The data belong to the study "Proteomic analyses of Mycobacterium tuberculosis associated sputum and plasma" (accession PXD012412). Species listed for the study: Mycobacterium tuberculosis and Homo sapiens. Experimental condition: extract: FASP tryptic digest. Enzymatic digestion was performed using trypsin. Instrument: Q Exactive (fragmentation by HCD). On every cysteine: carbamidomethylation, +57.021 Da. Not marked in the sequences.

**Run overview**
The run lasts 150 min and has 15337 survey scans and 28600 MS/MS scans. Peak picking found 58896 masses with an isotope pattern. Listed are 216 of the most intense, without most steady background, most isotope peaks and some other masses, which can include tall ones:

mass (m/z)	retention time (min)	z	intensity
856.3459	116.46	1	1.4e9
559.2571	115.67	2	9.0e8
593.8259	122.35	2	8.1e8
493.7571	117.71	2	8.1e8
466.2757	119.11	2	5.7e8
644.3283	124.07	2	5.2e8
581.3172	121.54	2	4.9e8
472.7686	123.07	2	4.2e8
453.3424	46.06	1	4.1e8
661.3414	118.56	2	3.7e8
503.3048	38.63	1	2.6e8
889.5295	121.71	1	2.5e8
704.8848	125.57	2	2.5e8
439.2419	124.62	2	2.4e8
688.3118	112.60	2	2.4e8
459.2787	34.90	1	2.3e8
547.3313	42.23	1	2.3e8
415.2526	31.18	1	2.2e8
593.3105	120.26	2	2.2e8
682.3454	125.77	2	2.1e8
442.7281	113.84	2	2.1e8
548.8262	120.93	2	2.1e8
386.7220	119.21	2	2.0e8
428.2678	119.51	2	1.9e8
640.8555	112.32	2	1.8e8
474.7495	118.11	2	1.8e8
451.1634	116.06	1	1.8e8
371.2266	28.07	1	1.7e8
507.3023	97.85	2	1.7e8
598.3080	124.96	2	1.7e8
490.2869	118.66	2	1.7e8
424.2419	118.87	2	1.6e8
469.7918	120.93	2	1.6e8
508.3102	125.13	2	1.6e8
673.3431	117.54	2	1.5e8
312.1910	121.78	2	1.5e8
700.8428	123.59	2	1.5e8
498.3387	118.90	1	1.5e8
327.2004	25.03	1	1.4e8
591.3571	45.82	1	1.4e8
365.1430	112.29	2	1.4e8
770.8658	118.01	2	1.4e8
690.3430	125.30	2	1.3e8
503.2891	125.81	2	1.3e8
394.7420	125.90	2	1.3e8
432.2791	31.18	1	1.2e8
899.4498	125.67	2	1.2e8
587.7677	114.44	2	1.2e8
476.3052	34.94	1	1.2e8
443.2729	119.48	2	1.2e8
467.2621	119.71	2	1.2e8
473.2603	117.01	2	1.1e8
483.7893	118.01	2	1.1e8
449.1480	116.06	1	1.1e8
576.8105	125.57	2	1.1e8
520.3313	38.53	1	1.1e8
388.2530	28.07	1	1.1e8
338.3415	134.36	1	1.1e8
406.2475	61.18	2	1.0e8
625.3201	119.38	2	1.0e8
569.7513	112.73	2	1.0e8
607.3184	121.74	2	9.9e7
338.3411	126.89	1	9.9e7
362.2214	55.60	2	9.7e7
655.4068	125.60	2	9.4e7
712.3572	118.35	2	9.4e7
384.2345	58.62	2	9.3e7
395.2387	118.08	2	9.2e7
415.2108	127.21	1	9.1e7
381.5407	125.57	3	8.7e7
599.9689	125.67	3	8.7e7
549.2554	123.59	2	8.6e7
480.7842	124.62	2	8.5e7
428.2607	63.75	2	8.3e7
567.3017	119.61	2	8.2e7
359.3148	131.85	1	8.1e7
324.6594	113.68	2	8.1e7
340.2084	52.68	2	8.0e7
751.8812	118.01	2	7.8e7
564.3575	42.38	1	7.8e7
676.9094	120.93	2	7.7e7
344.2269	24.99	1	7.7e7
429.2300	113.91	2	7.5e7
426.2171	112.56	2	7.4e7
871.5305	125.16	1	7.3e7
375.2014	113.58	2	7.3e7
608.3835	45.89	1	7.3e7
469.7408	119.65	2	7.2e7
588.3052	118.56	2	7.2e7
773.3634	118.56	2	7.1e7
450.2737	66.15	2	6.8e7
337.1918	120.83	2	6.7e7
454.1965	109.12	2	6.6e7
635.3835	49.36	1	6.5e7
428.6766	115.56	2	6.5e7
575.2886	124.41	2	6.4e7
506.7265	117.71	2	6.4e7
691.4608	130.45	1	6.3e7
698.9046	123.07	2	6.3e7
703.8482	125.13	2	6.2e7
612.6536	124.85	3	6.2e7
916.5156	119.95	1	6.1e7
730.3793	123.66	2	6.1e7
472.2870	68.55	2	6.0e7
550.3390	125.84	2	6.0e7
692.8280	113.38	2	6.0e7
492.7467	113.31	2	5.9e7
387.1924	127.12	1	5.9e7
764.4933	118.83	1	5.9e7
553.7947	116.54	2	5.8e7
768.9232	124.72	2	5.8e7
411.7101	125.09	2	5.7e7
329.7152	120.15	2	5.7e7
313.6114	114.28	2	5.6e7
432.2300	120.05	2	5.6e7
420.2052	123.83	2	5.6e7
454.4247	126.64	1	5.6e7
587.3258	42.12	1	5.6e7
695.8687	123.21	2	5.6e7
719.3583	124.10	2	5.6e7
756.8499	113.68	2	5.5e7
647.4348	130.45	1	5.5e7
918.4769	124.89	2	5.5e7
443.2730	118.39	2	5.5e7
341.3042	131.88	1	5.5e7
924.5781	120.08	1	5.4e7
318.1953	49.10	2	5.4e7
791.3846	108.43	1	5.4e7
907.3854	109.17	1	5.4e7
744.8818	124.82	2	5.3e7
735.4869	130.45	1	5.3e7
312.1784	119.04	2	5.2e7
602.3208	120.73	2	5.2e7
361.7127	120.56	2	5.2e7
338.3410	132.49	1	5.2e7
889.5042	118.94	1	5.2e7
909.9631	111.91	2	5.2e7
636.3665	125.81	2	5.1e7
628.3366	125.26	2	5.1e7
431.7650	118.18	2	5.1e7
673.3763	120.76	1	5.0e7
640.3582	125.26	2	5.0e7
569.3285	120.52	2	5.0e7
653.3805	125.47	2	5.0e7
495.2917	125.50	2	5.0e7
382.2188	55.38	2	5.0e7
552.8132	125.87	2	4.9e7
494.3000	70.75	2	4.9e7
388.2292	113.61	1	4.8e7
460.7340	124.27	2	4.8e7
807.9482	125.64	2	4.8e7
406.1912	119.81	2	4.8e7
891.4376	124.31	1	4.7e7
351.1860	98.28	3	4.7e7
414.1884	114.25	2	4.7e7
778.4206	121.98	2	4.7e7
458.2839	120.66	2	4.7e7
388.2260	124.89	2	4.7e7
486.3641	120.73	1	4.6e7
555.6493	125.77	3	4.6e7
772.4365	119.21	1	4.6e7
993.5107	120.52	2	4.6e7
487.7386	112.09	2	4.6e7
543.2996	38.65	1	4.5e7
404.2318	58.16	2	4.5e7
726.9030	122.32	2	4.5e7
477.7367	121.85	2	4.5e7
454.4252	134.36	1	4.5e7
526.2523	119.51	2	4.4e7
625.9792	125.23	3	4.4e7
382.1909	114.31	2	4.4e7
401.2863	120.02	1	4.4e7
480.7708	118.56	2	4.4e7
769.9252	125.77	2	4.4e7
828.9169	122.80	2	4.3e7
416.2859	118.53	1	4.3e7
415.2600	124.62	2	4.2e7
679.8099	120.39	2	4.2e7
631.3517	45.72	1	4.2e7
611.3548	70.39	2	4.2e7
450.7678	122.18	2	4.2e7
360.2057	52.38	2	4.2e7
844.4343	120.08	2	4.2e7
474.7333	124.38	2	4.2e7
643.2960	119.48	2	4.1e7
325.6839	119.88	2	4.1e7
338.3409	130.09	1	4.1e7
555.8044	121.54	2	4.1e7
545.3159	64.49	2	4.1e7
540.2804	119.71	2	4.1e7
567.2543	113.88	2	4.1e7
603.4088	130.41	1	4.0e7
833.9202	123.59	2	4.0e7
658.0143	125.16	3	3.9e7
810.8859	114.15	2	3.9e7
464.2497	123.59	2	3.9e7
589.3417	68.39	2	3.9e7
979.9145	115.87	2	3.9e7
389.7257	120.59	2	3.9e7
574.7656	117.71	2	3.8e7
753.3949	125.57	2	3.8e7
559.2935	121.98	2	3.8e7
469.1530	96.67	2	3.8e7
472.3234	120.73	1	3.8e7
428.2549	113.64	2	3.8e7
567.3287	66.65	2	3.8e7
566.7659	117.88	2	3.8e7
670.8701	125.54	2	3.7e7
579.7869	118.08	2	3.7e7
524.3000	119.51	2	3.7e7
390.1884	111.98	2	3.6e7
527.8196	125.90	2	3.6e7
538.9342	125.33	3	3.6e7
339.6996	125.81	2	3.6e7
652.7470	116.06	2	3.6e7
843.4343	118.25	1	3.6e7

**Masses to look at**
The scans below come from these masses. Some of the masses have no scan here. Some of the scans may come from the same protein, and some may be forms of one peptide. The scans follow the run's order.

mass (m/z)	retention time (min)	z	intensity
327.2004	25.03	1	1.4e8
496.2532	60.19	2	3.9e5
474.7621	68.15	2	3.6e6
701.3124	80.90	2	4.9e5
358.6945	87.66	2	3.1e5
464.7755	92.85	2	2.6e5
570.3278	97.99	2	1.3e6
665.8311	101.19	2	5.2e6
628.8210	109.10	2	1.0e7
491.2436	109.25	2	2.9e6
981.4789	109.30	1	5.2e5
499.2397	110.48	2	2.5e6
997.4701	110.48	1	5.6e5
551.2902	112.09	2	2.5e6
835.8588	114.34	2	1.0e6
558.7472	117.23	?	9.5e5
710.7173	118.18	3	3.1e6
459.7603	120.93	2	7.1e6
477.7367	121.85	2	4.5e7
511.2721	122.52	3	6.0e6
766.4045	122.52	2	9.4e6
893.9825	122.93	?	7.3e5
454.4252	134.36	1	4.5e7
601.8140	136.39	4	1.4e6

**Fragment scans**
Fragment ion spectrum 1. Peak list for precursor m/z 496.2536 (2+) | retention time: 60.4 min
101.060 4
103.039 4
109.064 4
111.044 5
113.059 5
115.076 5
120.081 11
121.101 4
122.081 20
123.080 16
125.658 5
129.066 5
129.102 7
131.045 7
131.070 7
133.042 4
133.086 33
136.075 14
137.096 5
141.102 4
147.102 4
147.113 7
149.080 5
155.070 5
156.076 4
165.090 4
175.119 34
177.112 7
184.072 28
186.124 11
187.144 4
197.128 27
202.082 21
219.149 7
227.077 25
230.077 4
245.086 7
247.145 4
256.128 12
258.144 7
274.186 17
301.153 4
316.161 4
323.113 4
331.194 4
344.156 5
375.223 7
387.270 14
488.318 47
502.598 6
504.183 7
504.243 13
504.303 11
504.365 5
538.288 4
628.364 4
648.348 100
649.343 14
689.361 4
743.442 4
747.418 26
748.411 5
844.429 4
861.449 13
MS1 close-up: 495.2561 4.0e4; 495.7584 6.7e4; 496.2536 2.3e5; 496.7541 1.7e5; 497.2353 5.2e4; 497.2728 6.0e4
Fragment assignments: 175.119: y1 | 274.186: y2 | 387.270: y3 | 488.318: y4 | 648.348: y5 | 747.418: y6 | 861.449: y7 | 131.045: b1 | 245.086: b2 | 344.156: b3 | 504.183: b4 | 844.429: y7-NH3 | 227.077: b2-H2O | 316.161: a3 | 133.042: imm. C(cam)
ID: (carb)-SNVCTLVR (90%)
From: Neutrophil elastase (ELANE, P08246)

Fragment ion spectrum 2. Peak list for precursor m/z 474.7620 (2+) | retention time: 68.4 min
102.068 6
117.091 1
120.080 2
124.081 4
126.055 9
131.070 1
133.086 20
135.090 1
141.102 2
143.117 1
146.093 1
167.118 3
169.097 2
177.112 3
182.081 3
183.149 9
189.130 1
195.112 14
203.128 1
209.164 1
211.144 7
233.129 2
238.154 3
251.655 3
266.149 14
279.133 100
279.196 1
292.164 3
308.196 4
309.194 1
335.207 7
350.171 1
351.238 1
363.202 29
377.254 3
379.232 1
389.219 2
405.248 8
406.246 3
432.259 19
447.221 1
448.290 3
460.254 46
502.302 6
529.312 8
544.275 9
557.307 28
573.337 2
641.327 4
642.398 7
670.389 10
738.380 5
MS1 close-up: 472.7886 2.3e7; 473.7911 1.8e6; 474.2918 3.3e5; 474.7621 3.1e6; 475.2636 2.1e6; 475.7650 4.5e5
Fragment assignments: 182.081: y1 | 279.133: y2 | 350.171: y3 | 447.221: y4 | 544.275: y5 | 641.327: y6 | 738.380: y7 | 211.144: b2 | 308.196: b3 | 405.248: b4 | 502.302: b5 | 670.389: b7 | 183.149: a2 | 377.254: a4 | 642.398: a7 | 266.149: int PPA | 292.164: int PPP | 363.202: int PPPA | 389.219: int PPPP | 460.254: int PPPPA | 557.307: int PPPPPA
ID: IPPPPPAPY (99%)
From: Submaxillary gland androgen-regulated protein 3B (SMR3B, P02814)

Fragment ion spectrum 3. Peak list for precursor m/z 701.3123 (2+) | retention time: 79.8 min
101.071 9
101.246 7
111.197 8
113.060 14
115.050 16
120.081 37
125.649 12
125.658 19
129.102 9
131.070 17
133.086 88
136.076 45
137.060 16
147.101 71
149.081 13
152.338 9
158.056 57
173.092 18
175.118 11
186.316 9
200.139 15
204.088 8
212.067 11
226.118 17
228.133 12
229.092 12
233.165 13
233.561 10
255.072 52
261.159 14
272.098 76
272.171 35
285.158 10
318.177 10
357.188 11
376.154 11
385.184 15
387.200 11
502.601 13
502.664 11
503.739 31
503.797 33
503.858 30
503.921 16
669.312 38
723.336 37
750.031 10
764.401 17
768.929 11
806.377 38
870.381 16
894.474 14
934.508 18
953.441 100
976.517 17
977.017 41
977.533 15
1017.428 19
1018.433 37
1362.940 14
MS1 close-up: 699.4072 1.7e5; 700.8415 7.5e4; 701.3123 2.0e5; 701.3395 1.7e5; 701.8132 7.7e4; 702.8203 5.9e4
Fragment assignments: 175.118: y1 | 272.171: y2 | 723.336: y6 | 870.381: y7 | 1017.428: y8 | 158.056: b1 | 272.098: b2 | 385.184: b3 | 806.377: y7-CH4SO | 953.441: y8-CH4SO | 255.072: b2-NH3 | 357.188: a3 | 669.312: p-CH4SO²⁺ | 120.081: imm. F | 136.076: imm. Y
ID: (carb)-NNIFM(ox)SNSYPR (85%)
From: Myeloperoxidase (MPO, P05164)

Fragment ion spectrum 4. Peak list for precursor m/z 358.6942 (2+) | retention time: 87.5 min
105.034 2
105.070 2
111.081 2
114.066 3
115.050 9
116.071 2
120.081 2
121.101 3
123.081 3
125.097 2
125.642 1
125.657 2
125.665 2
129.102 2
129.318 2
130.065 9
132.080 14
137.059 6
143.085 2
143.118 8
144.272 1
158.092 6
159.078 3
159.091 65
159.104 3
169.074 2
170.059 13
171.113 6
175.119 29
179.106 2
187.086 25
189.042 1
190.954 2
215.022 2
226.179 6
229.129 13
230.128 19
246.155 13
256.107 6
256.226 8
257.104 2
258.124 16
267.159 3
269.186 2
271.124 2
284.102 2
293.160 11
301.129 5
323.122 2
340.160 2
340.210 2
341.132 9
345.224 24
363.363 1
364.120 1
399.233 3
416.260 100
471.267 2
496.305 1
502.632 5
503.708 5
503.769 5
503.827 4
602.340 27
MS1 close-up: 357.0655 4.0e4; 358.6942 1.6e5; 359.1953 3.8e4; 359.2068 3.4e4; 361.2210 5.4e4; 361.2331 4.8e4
Fragment assignments: 175.119: y1 | 345.224: y3 | 258.124: b2 | 158.092: y1-NH3 | 230.128: a2 | 159.091: imm. W
ID: WAGGGIR (35%)
From: Dipeptidyl peptidase 2 (DPP7, Q9UHL4), if the peptide is right

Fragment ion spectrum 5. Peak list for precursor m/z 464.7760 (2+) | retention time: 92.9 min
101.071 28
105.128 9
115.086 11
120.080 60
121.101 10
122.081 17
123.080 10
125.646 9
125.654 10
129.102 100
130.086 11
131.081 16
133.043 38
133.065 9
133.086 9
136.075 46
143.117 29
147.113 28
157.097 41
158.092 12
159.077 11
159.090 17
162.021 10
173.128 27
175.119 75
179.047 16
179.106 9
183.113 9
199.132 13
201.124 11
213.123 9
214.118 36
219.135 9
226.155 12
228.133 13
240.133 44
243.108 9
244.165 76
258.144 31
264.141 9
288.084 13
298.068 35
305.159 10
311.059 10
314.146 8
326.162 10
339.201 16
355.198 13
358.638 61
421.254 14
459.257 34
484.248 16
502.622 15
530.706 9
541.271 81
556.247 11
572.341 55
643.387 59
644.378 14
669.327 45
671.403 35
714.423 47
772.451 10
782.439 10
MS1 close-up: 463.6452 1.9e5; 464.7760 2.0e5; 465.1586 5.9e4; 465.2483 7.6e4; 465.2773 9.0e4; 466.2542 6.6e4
Fragment assignments: 147.113: y1 | 671.403: y6 | 772.451: y7 | 157.097: b1 | 258.144: b2 | 355.198: b3 | 782.439: b7 | 130.086: y1-NH3 | 240.133: b2-H2O | 129.102: a1
ID: (carb)-LTPEAKVK (85%)
From: Uncharacterized protein (ERS007657_02836, A0A654U301, Mycobacterium tuberculosis)

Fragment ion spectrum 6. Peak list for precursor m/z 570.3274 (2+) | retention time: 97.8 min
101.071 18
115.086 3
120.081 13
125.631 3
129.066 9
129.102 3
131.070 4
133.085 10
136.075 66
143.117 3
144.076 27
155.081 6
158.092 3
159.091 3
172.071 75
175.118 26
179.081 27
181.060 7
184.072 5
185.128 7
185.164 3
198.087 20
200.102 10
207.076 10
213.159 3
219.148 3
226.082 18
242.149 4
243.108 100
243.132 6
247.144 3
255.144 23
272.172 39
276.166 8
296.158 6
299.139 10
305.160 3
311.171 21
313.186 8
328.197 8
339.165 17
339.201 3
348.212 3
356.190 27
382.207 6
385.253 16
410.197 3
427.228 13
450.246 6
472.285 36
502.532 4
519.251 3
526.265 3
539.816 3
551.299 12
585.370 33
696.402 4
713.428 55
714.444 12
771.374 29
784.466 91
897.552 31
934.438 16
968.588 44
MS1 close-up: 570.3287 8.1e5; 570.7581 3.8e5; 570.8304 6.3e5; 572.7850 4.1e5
Fragment assignments: 175.118: y1 | 272.172: y2 | 385.253: y3 | 472.285: y4 | 585.370: y5 | 713.428: y6 | 784.466: y7 | 897.552: y8 | 968.588: y9 | 172.071: b1 | 243.108: b2 | 356.190: b3 | 427.228: b4 | 158.092: y1-NH3 | 255.144: y2-NH3 | 696.402: y6-NH3 | 348.212: y6-H2O²⁺ | 226.082: b2-NH3 | 339.165: b3-NH3 | 144.076: a1 | 328.197: a3 | 185.128: int AL | 200.102: int AQ | 242.149: int QI | 313.186: int LAQ | 101.071: imm. Q
ID: (carb)-QALAQISLPR (90%)
From: Myeloperoxidase (MPO, P05164)

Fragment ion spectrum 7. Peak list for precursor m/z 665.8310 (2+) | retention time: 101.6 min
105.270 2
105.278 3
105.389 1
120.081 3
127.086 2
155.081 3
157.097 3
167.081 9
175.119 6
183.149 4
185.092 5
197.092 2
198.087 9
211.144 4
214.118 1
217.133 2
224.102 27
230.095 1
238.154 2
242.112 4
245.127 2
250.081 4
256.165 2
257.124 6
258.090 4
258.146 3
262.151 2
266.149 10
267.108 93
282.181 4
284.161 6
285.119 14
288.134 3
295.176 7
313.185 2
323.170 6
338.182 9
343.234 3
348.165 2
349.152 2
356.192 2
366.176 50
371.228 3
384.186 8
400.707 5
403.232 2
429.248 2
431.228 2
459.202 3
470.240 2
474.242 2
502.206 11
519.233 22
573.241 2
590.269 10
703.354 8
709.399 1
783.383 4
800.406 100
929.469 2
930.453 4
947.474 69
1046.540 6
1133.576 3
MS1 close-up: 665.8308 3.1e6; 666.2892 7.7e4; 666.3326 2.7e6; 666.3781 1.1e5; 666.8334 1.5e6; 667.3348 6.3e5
Fragment assignments: 175.119: y1 | 262.151: y2 | 519.233: y4 | 590.269: y5 | 703.354: y6 | 800.406: y7 | 400.707: y7²⁺ | 947.474: y8 | 474.242: y8²⁺ | 1046.540: y9 | 1133.576: y10 | 198.087: b2 | 285.119: b3 | 384.186: b4 | 502.206: y4-NH3 | 573.241: y5-NH3 | 783.383: y7-NH3 | 929.469: y8-H2O | 930.453: y8-NH3 | 267.108: b3-H2O | 366.176: b4-H2O | 257.124: a3 | 356.192: a4 | 157.097: int PS-CO | 167.081: int PS-H2O | 183.149: int PL-CO | 185.092: int PS | 211.144: int PL | 217.133: int FP-CO | 230.095: int PC-CO | 245.127: int FP | 258.090: int PC | 266.149: int PSV-H2O | 282.181: int PLA | 284.161: int PSV | 429.248: int FPLA | 431.228: int PSVF | 120.081: imm. F
ID: (carb)-GPSVFPLAPCSR (90%)
From: Immunoglobulin heavy constant gamma 2 (IGHG2, P01859) (or a close relative)

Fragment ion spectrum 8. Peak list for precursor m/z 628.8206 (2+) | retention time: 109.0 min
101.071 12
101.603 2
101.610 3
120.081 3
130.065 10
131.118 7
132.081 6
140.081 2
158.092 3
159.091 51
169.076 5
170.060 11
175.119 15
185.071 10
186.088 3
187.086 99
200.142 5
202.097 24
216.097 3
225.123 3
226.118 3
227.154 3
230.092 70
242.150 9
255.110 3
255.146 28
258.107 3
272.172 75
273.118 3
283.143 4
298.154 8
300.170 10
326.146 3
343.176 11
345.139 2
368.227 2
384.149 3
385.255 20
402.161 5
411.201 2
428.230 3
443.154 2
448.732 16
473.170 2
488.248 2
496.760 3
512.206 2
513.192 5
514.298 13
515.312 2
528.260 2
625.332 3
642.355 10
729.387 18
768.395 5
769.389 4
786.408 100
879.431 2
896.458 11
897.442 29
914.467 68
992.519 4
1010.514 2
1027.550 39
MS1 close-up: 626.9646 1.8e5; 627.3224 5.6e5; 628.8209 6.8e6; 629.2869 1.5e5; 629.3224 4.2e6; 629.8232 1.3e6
Fragment assignments: 175.119: y1 | 272.172: y2 | 385.255: y3 | 514.298: y4 | 642.355: y5 | 729.387: y6 | 786.408: y7 | 914.467: y8 | 1027.550: y9 | 230.092: b1 | 343.176: b2 | 528.260: b4 | 158.092: y1-NH3 | 255.146: y2-NH3 | 368.227: y3-NH3 | 625.332: y5-NH3 | 768.395: y7-H2O | 769.389: y7-NH3 | 896.458: y8-H2O | 897.442: y8-NH3 | 448.732: y8-H2O²⁺ | 202.097: a1 | 186.088: int QG | 216.097: int SQ | 242.150: int LQ | 255.110: int QGS-H2O | 258.107: int QE | 273.118: int QGS | 345.139: int SQE | 402.161: int GSQE | 101.071: imm. Q | 159.091: imm. W
ID: (carb)-WLQGSQELPR (90%)
From: Immunoglobulin alpha-2 heavy chain (P0DOX2) (or a close relative)

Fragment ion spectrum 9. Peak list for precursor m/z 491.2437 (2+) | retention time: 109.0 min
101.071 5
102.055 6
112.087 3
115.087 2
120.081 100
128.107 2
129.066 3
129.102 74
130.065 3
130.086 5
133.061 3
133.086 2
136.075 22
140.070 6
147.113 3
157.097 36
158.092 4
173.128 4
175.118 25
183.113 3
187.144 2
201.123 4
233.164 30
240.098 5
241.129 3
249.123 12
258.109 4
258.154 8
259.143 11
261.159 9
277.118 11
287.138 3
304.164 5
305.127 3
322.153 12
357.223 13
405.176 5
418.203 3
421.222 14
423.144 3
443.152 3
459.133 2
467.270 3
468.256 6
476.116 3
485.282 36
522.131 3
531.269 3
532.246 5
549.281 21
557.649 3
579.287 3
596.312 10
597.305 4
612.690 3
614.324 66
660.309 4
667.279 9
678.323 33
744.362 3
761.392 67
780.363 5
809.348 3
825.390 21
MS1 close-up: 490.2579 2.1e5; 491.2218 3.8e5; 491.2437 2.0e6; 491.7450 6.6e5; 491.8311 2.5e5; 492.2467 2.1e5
Fragment assignments: 175.118: y1 | 322.153: y2 | 421.222: y3 | 549.281: y4 | 678.323: y5 | 825.390: y6 | 157.097: b1 | 304.164: b2 | 158.092: y1-NH3 | 258.154: y2-CH4SO | 305.127: y2-NH3 | 357.223: y3-CH4SO | 485.282: y4-CH4SO | 531.269: y4-H2O | 614.324: y5-CH4SO | 660.309: y5-H2O | 761.392: y6-CH4SO | 129.102: a1 | 240.098: int EQ-H2O | 249.123: int FE-CO | 258.109: int EQ | 277.118: int FE | 405.176: int FEQ | 101.071: imm. Q | 102.055: imm. E | 112.087: imm. R-NH3 | 120.081: imm. F
ID: (carb)-LFEQVM(ox)R (90%)
From: Myeloperoxidase (MPO, P05164)

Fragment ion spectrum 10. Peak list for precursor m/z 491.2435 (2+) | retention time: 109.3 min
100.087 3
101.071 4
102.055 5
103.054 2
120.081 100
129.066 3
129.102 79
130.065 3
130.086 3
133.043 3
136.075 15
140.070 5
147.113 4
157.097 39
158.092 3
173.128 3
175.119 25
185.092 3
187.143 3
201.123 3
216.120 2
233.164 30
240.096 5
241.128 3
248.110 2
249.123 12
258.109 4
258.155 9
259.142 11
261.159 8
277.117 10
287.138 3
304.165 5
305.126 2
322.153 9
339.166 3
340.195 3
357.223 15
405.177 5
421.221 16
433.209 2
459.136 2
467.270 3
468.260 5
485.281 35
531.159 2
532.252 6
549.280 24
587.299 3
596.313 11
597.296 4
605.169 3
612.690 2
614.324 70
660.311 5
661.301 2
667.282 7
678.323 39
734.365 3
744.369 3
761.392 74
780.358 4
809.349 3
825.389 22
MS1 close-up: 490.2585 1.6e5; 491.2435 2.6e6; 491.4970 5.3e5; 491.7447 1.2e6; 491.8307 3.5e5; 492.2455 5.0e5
The same precursor as scan 9 and at about the same time. Recurring here: scan 9's b1, b2, y1, y2, y3, y4, y5 and y6.
Fragment assignments: 175.119: y1 | 322.153: y2 | 421.221: y3 | 549.280: y4 | 678.323: y5 | 825.389: y6 | 157.097: b1 | 304.165: b2 | 433.209: b3 | 158.092: y1-NH3 | 258.155: y2-CH4SO | 305.126: y2-NH3 | 357.223: y3-CH4SO | 485.281: y4-CH4SO | 532.252: y4-NH3 | 614.324: y5-CH4SO | 660.311: y5-H2O | 661.301: y5-NH3 | 761.392: y6-CH4SO | 129.102: a1 | 240.096: int EQ-H2O | 249.123: int FE-CO | 258.109: int EQ | 277.117: int FE | 405.177: int FEQ | 101.071: imm. Q | 102.055: imm. E | 120.081: imm. F
ID: (carb)-LFEQVM(ox)R (85%)
From: Myeloperoxidase (MPO, P05164)

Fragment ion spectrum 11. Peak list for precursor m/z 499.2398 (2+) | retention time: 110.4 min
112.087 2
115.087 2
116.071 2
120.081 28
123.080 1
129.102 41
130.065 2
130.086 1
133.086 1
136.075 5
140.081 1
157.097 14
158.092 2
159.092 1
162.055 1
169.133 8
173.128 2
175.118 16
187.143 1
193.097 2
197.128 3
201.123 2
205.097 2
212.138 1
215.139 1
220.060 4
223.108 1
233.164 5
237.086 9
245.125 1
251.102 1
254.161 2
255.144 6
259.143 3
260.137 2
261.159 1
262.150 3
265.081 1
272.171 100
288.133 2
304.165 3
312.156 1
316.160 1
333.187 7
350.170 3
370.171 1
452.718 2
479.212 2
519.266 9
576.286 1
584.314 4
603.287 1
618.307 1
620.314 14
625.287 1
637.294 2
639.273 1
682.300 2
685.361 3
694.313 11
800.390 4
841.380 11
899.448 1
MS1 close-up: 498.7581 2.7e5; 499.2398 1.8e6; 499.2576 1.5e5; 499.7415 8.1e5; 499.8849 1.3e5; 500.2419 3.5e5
Fragment assignments: 175.118: y1 | 272.171: y2 | 637.294: y5 | 694.313: y6 | 841.380: y7 | 157.097: b1 | 304.165: b2 | 158.092: y1-NH3 | 254.161: y2-H2O | 255.144: y2-NH3 | 370.171: y3-NH3 | 129.102: a1 | 333.187: a3 | 205.097: int FG | 223.108: int SY-CO | 251.102: int SY | 112.087: imm. R-NH3 | 120.081: imm. F | 136.075: imm. Y
ID: (carb)-IFGSYDPR (90%)
From: Cathepsin G (CTSG, P08311)

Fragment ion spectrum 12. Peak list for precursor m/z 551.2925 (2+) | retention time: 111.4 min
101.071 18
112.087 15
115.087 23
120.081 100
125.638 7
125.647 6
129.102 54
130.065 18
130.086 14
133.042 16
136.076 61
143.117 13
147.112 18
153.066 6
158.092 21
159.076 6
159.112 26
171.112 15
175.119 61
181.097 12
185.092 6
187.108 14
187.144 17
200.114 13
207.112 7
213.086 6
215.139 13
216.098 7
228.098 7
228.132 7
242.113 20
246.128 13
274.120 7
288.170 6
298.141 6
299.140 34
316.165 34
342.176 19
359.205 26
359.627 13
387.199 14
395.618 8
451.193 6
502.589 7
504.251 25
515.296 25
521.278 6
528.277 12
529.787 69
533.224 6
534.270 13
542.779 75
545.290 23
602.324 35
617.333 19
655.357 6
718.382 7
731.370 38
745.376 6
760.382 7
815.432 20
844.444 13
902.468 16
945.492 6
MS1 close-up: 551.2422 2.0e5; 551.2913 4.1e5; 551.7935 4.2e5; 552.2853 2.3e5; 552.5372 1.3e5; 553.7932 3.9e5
Fragment assignments: 175.119: y1 | 504.251: y5 | 617.333: y6 | 718.382: y7 | 815.432: y8 | 902.468: y9 | 200.114: b1 | 655.357: b6 | 158.092: y1-NH3 | 542.779: p-NH3²⁺ | 216.098: int GAS | 112.087: imm. R-NH3
ID: (carb)-RSPTLGASNR (85%)
From: Myeloperoxidase (MPO, P05164)

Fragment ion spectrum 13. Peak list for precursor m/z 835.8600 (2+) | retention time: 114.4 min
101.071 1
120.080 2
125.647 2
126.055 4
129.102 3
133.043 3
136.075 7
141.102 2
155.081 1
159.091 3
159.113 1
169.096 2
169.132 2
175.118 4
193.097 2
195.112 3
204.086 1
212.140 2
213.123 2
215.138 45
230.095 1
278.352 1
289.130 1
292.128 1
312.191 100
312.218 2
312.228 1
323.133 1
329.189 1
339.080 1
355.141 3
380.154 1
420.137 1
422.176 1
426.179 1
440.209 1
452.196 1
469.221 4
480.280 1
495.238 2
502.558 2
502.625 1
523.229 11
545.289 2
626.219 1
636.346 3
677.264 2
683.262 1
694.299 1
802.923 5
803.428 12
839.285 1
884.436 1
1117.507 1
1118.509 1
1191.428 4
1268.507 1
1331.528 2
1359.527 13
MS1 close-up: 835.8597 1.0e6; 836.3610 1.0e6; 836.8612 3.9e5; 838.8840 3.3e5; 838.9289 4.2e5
Fragment assignments: 215.138: y2 | 312.191: y3 | 480.280: y5 | 289.130: b2 | 1191.428: b9 | 1359.527: b11 | 1331.528: a11 | 141.102: int PA-CO | 169.096: int PA | 195.112: int PP | 355.141: int CPP | 420.137: int CCV | 426.179: int PCPA | 452.196: int PPCP | 523.229: int PPCPA | 133.043: imm. C(cam)
ID: KCCVECPPCPAPPV (75%)
From: Immunoglobulin heavy constant gamma 2 (IGHG2, P01859), if the peptide is right

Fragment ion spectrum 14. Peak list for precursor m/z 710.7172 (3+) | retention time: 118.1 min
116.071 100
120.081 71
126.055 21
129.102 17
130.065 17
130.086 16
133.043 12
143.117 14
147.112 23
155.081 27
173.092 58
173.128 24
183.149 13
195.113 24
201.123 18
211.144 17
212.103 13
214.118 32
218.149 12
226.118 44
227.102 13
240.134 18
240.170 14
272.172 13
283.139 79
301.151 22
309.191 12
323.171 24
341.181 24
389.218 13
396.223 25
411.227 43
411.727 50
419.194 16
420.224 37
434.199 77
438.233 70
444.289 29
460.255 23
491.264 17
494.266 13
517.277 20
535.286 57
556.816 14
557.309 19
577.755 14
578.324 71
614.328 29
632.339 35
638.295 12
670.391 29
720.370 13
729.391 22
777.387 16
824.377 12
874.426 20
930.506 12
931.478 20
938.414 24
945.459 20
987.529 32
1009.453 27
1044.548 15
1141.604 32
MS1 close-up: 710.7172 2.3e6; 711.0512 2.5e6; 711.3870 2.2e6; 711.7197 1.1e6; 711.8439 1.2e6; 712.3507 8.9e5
Fragment assignments: 116.071: y1 | 341.181: y3 | 438.233: y4 | 535.286: y5 | 632.339: y6 | 729.391: y7 | 211.144: b2 | 670.391: b7 | 930.506: b9 | 987.529: b10 | 1141.604: b12 | 226.118: y2-H2O | 227.102: y2-NH3 | 323.171: y3-H2O | 420.224: y4-H2O | 183.149: a2 | 212.103: int GPG | 389.218: int PPPP | 460.255: int PPPPA | 517.277: int PPPPQ | 557.309: int PPPPPA | 614.328: int PPPPPQ | 120.081: imm. F
ID: IPPPPPAPYGPGIFPPPPPQP (99%)
From: Submaxillary gland androgen-regulated protein 3B (SMR3B, P02814)

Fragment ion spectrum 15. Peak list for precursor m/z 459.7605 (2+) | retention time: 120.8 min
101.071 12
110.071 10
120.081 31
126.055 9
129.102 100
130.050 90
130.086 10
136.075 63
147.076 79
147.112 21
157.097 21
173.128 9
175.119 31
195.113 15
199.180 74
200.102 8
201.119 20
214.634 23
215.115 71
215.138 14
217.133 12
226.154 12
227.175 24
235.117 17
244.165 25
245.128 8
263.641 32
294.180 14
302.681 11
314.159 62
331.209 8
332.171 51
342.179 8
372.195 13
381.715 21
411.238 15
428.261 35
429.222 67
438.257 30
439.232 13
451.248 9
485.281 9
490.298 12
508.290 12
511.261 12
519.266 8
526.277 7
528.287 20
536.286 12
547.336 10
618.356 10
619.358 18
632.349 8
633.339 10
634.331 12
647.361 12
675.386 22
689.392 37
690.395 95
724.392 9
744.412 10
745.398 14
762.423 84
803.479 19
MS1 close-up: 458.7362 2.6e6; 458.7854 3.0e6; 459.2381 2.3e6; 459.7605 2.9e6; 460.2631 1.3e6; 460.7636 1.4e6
Fragment assignments: 175.119: y1 | 490.298: y4 | 429.222: b3 | 744.412: b6 | 451.248: p-NH3²⁺
ID: KNWTITR (25%) or RSAARTTR (10%)
From: Cadherin-4 (CDH4, P55283), if the peptide is right

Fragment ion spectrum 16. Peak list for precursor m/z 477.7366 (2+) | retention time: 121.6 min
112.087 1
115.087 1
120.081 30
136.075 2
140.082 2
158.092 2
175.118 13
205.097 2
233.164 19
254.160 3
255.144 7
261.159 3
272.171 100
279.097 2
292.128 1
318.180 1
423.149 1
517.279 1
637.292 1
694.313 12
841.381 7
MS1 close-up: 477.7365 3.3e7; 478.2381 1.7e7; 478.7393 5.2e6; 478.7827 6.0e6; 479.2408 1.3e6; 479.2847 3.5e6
Relative to scan 11, this peptide measures about 43.01 Da lighter. Recurring here: scan 11's y1, y2, y5, y6 and y7. Moved by the same mass: scan 11's b2 to 261.159.
Fragment assignments: 175.118: y1 | 272.171: y2 | 637.292: y5 | 694.313: y6 | 841.381: y7 | 261.159: b2 | 318.180: b3 | 158.092: y1-NH3 | 254.160: y2-H2O | 255.144: y2-NH3 | 233.164: a2 | 205.097: int FG | 279.097: int YD | 292.128: int FGS | 423.149: int GSYD | 112.087: imm. R-NH3 | 120.081: imm. F | 136.075: imm. Y
ID: IFGSYDPR (99%)
From: Cathepsin G (CTSG, P08311)

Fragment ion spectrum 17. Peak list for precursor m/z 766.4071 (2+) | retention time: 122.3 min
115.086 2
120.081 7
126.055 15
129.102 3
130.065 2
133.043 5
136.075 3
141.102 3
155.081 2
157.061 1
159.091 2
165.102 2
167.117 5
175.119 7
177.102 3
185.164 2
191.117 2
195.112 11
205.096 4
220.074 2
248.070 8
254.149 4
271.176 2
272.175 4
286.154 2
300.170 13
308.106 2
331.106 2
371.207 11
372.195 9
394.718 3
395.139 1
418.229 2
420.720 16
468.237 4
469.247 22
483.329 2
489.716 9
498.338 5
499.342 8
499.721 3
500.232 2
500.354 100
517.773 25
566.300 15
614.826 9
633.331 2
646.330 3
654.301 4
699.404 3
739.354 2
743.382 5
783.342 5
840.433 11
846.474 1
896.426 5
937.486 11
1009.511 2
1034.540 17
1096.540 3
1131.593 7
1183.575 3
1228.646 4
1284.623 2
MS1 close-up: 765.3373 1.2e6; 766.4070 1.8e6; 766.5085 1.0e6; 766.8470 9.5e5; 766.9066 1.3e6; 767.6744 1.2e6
Fragment assignments: 175.119: y1 | 646.330: y6 | 743.382: y7 | 372.195: y7²⁺ | 840.433: y8 | 420.720: y8²⁺ | 937.486: y9 | 469.247: y9²⁺ | 1034.540: y10 | 517.773: y10²⁺ | 1131.593: y11 | 566.300: y11²⁺ | 1228.646: y12 | 614.826: y12²⁺ | 205.096: b2 | 286.154: b3-H2O | 177.102: a2 | 120.081: imm. F | 136.075: imm. Y
ID: GFVPPPPPPPYGPGR (99%)
From: Submaxillary gland androgen-regulated protein 3B (SMR3B, P02814)

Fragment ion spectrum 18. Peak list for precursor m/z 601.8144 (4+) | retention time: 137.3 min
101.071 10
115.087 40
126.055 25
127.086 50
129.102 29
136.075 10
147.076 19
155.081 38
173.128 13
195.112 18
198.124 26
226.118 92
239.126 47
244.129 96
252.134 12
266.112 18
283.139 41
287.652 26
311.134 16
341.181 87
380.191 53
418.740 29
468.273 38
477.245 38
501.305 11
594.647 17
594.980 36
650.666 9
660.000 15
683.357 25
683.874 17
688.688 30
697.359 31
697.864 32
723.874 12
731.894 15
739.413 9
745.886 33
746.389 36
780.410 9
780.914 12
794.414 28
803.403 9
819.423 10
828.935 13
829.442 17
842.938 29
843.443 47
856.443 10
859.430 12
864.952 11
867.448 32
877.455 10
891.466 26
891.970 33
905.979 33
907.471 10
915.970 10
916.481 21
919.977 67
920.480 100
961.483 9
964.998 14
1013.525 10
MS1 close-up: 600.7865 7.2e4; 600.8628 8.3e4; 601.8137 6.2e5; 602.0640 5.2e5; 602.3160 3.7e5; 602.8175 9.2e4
Fragment assignments: 147.076: y1 | 244.129: y2 | 341.181: y3 | 697.864: y12²⁺ | 867.448: y16²⁺ | 915.970: y17²⁺ | 226.118: b2 | 283.139: b3 | 380.191: b4 | 477.245: b5 | 688.688: b20³⁺ | 266.112: b3-NH3 | 198.124: a2 | 252.134: int GPP | 101.071: imm. Q
ID: PQGPPPPPQGGRPHRPPQGQPPQ (90%)

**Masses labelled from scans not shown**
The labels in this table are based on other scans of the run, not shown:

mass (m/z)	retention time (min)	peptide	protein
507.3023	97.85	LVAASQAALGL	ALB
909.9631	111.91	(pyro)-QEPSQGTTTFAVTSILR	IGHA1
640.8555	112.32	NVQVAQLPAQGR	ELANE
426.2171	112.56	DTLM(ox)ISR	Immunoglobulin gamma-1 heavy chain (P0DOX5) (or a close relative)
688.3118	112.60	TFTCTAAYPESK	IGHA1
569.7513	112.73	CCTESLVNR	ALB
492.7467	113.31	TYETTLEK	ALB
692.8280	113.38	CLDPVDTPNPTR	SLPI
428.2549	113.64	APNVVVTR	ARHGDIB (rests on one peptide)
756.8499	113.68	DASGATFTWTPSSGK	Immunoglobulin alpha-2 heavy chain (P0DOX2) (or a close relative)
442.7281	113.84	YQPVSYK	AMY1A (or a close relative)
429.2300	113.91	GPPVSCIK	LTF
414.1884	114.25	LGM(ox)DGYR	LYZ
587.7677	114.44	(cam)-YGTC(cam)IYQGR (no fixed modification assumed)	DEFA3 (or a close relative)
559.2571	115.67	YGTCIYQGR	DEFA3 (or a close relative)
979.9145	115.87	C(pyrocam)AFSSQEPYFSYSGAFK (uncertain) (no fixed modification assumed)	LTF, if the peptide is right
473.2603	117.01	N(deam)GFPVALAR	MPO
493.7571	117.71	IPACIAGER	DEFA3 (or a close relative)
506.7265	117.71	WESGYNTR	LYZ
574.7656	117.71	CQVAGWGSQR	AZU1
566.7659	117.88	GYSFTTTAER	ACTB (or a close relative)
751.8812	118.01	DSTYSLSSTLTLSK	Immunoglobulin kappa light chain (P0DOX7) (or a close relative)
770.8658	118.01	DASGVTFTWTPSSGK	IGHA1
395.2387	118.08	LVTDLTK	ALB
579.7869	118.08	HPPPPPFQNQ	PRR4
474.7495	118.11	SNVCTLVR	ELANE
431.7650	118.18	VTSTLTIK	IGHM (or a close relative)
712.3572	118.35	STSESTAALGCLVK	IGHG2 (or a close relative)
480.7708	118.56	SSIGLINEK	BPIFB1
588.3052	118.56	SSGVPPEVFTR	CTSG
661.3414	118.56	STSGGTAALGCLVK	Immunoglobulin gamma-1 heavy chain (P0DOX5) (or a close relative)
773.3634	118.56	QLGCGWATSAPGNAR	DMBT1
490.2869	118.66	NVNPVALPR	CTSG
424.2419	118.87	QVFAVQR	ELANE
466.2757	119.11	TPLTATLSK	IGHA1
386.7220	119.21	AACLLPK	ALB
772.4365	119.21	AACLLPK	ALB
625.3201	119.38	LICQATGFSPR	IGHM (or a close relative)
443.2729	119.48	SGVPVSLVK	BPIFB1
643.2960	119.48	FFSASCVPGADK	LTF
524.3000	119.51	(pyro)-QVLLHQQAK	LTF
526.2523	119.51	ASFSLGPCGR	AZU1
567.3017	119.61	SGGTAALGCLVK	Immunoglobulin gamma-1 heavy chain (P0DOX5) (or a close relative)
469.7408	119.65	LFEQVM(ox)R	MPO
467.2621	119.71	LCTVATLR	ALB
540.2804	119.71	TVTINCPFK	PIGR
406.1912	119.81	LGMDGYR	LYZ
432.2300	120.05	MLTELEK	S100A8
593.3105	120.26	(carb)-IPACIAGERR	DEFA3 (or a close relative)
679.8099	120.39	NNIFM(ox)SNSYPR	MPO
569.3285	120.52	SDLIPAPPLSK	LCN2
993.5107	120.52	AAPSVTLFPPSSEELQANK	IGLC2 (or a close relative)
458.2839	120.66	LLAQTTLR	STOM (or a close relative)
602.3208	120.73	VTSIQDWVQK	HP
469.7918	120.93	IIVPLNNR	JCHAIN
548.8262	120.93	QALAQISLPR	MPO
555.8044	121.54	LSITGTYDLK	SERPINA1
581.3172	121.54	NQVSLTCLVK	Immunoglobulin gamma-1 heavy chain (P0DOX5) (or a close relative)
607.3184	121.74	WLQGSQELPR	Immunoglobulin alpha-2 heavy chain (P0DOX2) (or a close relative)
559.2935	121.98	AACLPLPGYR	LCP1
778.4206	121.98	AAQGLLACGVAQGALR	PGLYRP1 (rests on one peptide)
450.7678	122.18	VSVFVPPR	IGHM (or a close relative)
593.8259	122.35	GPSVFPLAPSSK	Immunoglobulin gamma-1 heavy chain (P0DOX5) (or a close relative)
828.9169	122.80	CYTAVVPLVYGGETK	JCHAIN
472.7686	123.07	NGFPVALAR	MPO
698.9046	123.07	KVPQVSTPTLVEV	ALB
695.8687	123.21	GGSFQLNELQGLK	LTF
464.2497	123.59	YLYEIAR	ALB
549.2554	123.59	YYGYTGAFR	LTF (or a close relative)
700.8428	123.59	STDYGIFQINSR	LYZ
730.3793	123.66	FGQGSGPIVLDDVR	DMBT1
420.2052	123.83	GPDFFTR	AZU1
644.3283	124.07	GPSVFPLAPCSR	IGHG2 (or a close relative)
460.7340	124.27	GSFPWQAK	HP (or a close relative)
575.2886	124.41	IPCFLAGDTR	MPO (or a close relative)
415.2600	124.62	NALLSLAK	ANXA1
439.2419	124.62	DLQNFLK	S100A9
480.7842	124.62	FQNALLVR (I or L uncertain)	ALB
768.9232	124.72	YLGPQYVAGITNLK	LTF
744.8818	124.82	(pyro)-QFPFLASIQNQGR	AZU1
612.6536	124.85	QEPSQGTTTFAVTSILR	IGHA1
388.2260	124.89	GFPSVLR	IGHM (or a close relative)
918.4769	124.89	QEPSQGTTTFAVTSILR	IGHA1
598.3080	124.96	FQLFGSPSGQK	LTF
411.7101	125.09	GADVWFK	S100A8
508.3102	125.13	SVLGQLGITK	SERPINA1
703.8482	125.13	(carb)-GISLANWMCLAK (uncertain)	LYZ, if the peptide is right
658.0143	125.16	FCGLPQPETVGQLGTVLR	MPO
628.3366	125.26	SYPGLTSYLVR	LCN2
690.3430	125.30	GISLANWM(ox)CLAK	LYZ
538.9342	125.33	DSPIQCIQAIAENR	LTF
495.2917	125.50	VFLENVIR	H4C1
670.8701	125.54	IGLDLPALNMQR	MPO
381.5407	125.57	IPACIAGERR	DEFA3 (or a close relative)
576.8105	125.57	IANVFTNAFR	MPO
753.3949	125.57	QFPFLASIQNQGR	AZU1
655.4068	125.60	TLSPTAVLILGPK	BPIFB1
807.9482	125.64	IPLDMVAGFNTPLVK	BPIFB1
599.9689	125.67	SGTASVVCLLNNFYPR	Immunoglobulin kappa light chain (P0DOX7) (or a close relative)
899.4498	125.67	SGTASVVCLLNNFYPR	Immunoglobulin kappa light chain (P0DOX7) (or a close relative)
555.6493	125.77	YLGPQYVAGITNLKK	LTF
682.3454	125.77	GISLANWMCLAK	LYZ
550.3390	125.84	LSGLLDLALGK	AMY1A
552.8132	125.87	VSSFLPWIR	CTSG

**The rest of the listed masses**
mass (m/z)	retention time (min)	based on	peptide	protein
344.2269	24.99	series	probably an ethoxylated polymer, in a series 44.026 Da apart in neutral mass	-
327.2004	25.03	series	probably an ethoxylated polymer, in a series 44.026 Da apart in neutral mass	-
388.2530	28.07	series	probably an ethoxylated polymer, in a series 44.026 Da apart in neutral mass	-
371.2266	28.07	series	probably an ethoxylated polymer, in a series 44.026 Da apart in neutral mass	-
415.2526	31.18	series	probably an ethoxylated polymer, in a series 44.026 Da apart in neutral mass	-
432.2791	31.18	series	probably an ethoxylated polymer, in a series 44.026 Da apart in neutral mass	-
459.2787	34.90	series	probably an ethoxylated polymer, in a series 44.026 Da apart in neutral mass	-
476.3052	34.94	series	probably an ethoxylated polymer, in a series 44.026 Da apart in neutral mass	-
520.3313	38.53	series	probably an ethoxylated polymer, in a series 44.026 Da apart in neutral mass	-
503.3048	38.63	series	probably an ethoxylated polymer, in a series 44.026 Da apart in neutral mass	-
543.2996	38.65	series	probably an ethoxylated polymer, in a series 44.026 Da apart in neutral mass	-
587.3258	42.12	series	probably an ethoxylated polymer, in a series 44.026 Da apart in neutral mass	-
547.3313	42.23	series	probably an ethoxylated polymer, in a series 44.026 Da apart in neutral mass	-
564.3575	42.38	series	probably an ethoxylated polymer, in a series 44.026 Da apart in neutral mass	-
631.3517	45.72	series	probably an ethoxylated polymer, in a series 44.026 Da apart in neutral mass	-
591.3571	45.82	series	probably an ethoxylated polymer, in a series 44.026 Da apart in neutral mass	-
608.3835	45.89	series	probably an ethoxylated polymer, in a series 44.026 Da apart in neutral mass	-
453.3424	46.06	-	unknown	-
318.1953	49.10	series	probably an ethoxylated polymer, in a series 44.026 Da apart in neutral mass	-
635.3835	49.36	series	probably an ethoxylated polymer, in a series 44.026 Da apart in neutral mass	-
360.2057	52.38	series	probably an ethoxylated polymer, in a series 44.026 Da apart in neutral mass	-
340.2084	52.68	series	probably an ethoxylated polymer, in a series 44.026 Da apart in neutral mass	-
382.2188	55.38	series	probably an ethoxylated polymer, in a series 44.026 Da apart in neutral mass	-
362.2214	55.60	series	probably an ethoxylated polymer, in a series 44.026 Da apart in neutral mass	-
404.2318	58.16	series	probably an ethoxylated polymer, in a series 44.026 Da apart in neutral mass	-
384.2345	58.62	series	probably an ethoxylated polymer, in a series 44.026 Da apart in neutral mass	-
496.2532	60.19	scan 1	(carb)-SNVCTLVR	ELANE
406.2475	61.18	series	probably an ethoxylated polymer, in a series 44.026 Da apart in neutral mass	-
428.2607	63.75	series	probably an ethoxylated polymer, in a series 44.026 Da apart in neutral mass	-
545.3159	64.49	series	probably an ethoxylated polymer, in a series 44.026 Da apart in neutral mass	-
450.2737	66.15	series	probably an ethoxylated polymer, in a series 44.026 Da apart in neutral mass	-
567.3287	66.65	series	probably an ethoxylated polymer, in a series 44.026 Da apart in neutral mass	-
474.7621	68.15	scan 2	IPPPPPAPY	SMR3B
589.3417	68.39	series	probably an ethoxylated polymer, in a series 44.026 Da apart in neutral mass	-
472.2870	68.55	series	probably an ethoxylated polymer, in a series 44.026 Da apart in neutral mass	-
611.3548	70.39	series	probably an ethoxylated polymer, in a series 44.026 Da apart in neutral mass	-
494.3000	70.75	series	probably an ethoxylated polymer, in a series 44.026 Da apart in neutral mass	-
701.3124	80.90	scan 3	(carb)-NNIFM(ox)SNSYPR	MPO
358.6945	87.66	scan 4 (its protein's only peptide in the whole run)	WAGGGIR (only a guess)	DPP7, if the peptide is right (rests on one peptide)
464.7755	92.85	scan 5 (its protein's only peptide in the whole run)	(carb)-LTPEAKVK	Uncharacterized protein (A0A654U301) (rests on one peptide)
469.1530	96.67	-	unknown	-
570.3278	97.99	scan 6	(carb)-QALAQISLPR	MPO
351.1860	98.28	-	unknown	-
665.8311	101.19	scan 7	(carb)-GPSVFPLAPCSR	IGHG2 (or a close relative)
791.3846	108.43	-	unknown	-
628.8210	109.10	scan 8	(carb)-WLQGSQELPR	Immunoglobulin alpha-2 heavy chain (P0DOX2) (or a close relative)
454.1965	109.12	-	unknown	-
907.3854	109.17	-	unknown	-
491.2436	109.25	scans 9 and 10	(carb)-LFEQVM(ox)R	MPO
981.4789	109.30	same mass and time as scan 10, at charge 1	(carb)-LFEQVM(ox)R	MPO
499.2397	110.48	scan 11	(carb)-IFGSYDPR	CTSG
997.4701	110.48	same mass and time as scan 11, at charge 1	(carb)-IFGSYDPR	CTSG
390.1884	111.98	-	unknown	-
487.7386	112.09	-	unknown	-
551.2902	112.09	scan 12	(carb)-RSPTLGASNR	MPO
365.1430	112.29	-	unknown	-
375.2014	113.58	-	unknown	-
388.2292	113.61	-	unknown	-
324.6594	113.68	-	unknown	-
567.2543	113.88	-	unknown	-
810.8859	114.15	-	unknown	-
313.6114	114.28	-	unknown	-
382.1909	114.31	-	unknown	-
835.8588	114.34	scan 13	KCCVECPPCPAPPV (uncertain)	IGHG2, if the peptide is right
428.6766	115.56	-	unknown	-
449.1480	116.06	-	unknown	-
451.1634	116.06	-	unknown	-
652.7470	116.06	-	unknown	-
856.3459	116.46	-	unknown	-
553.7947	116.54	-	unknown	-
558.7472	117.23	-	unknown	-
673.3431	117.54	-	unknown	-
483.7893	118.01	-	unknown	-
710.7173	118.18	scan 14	IPPPPPAPYGPGIFPPPPPQP	SMR3B
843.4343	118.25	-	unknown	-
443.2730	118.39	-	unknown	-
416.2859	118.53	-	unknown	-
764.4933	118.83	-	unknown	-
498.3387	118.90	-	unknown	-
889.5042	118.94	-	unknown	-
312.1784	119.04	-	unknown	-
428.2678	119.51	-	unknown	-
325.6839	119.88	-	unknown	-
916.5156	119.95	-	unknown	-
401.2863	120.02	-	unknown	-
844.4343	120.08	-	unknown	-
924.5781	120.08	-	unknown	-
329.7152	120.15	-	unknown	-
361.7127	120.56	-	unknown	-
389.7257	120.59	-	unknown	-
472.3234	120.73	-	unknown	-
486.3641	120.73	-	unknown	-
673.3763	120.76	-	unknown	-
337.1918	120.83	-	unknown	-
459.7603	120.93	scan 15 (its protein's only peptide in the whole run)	KNWTITR (only a guess)	CDH4, if the peptide is right (rests on one peptide)
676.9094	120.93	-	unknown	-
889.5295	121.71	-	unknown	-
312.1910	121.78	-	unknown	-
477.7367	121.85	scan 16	IFGSYDPR	CTSG
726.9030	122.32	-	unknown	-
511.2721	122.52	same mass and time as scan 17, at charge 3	GFVPPPPPPPYGPGR	SMR3B
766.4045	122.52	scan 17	GFVPPPPPPPYGPGR	SMR3B
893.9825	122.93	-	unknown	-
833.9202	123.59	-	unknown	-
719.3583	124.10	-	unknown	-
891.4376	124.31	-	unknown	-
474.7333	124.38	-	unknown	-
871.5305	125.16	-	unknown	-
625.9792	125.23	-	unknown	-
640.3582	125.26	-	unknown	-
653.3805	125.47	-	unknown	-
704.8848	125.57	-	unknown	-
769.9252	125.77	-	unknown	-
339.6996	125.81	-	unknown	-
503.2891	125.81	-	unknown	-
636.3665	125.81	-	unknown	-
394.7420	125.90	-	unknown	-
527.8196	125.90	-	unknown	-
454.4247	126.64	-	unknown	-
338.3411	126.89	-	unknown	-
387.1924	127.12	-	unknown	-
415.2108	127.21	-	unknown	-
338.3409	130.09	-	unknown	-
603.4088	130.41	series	probably an ethoxylated polymer, in a series 44.026 Da apart in neutral mass	-
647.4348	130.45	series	probably an ethoxylated polymer, in a series 44.026 Da apart in neutral mass	-
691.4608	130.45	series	probably an ethoxylated polymer, in a series 44.026 Da apart in neutral mass	-
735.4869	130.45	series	probably an ethoxylated polymer, in a series 44.026 Da apart in neutral mass	-
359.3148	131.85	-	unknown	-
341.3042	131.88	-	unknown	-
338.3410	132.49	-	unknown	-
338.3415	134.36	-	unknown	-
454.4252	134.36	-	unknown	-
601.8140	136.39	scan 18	PQGPPPPPQGGRPHRPPQGQPPQ	-

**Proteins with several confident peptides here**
- Scans 2, 14 and 17: 3 peptides of Submaxillary gland androgen-regulated protein 3B (SMR3B, P02814). These scans cover residues 44-79 of its 79 residues.
- Scans 3, 6, 9, 10 and 12: 4 peptides of Myeloperoxidase (MPO, P05164). These scans cover residues 184-193, 572-578, 692-701 and 715-725 of its 745 residues.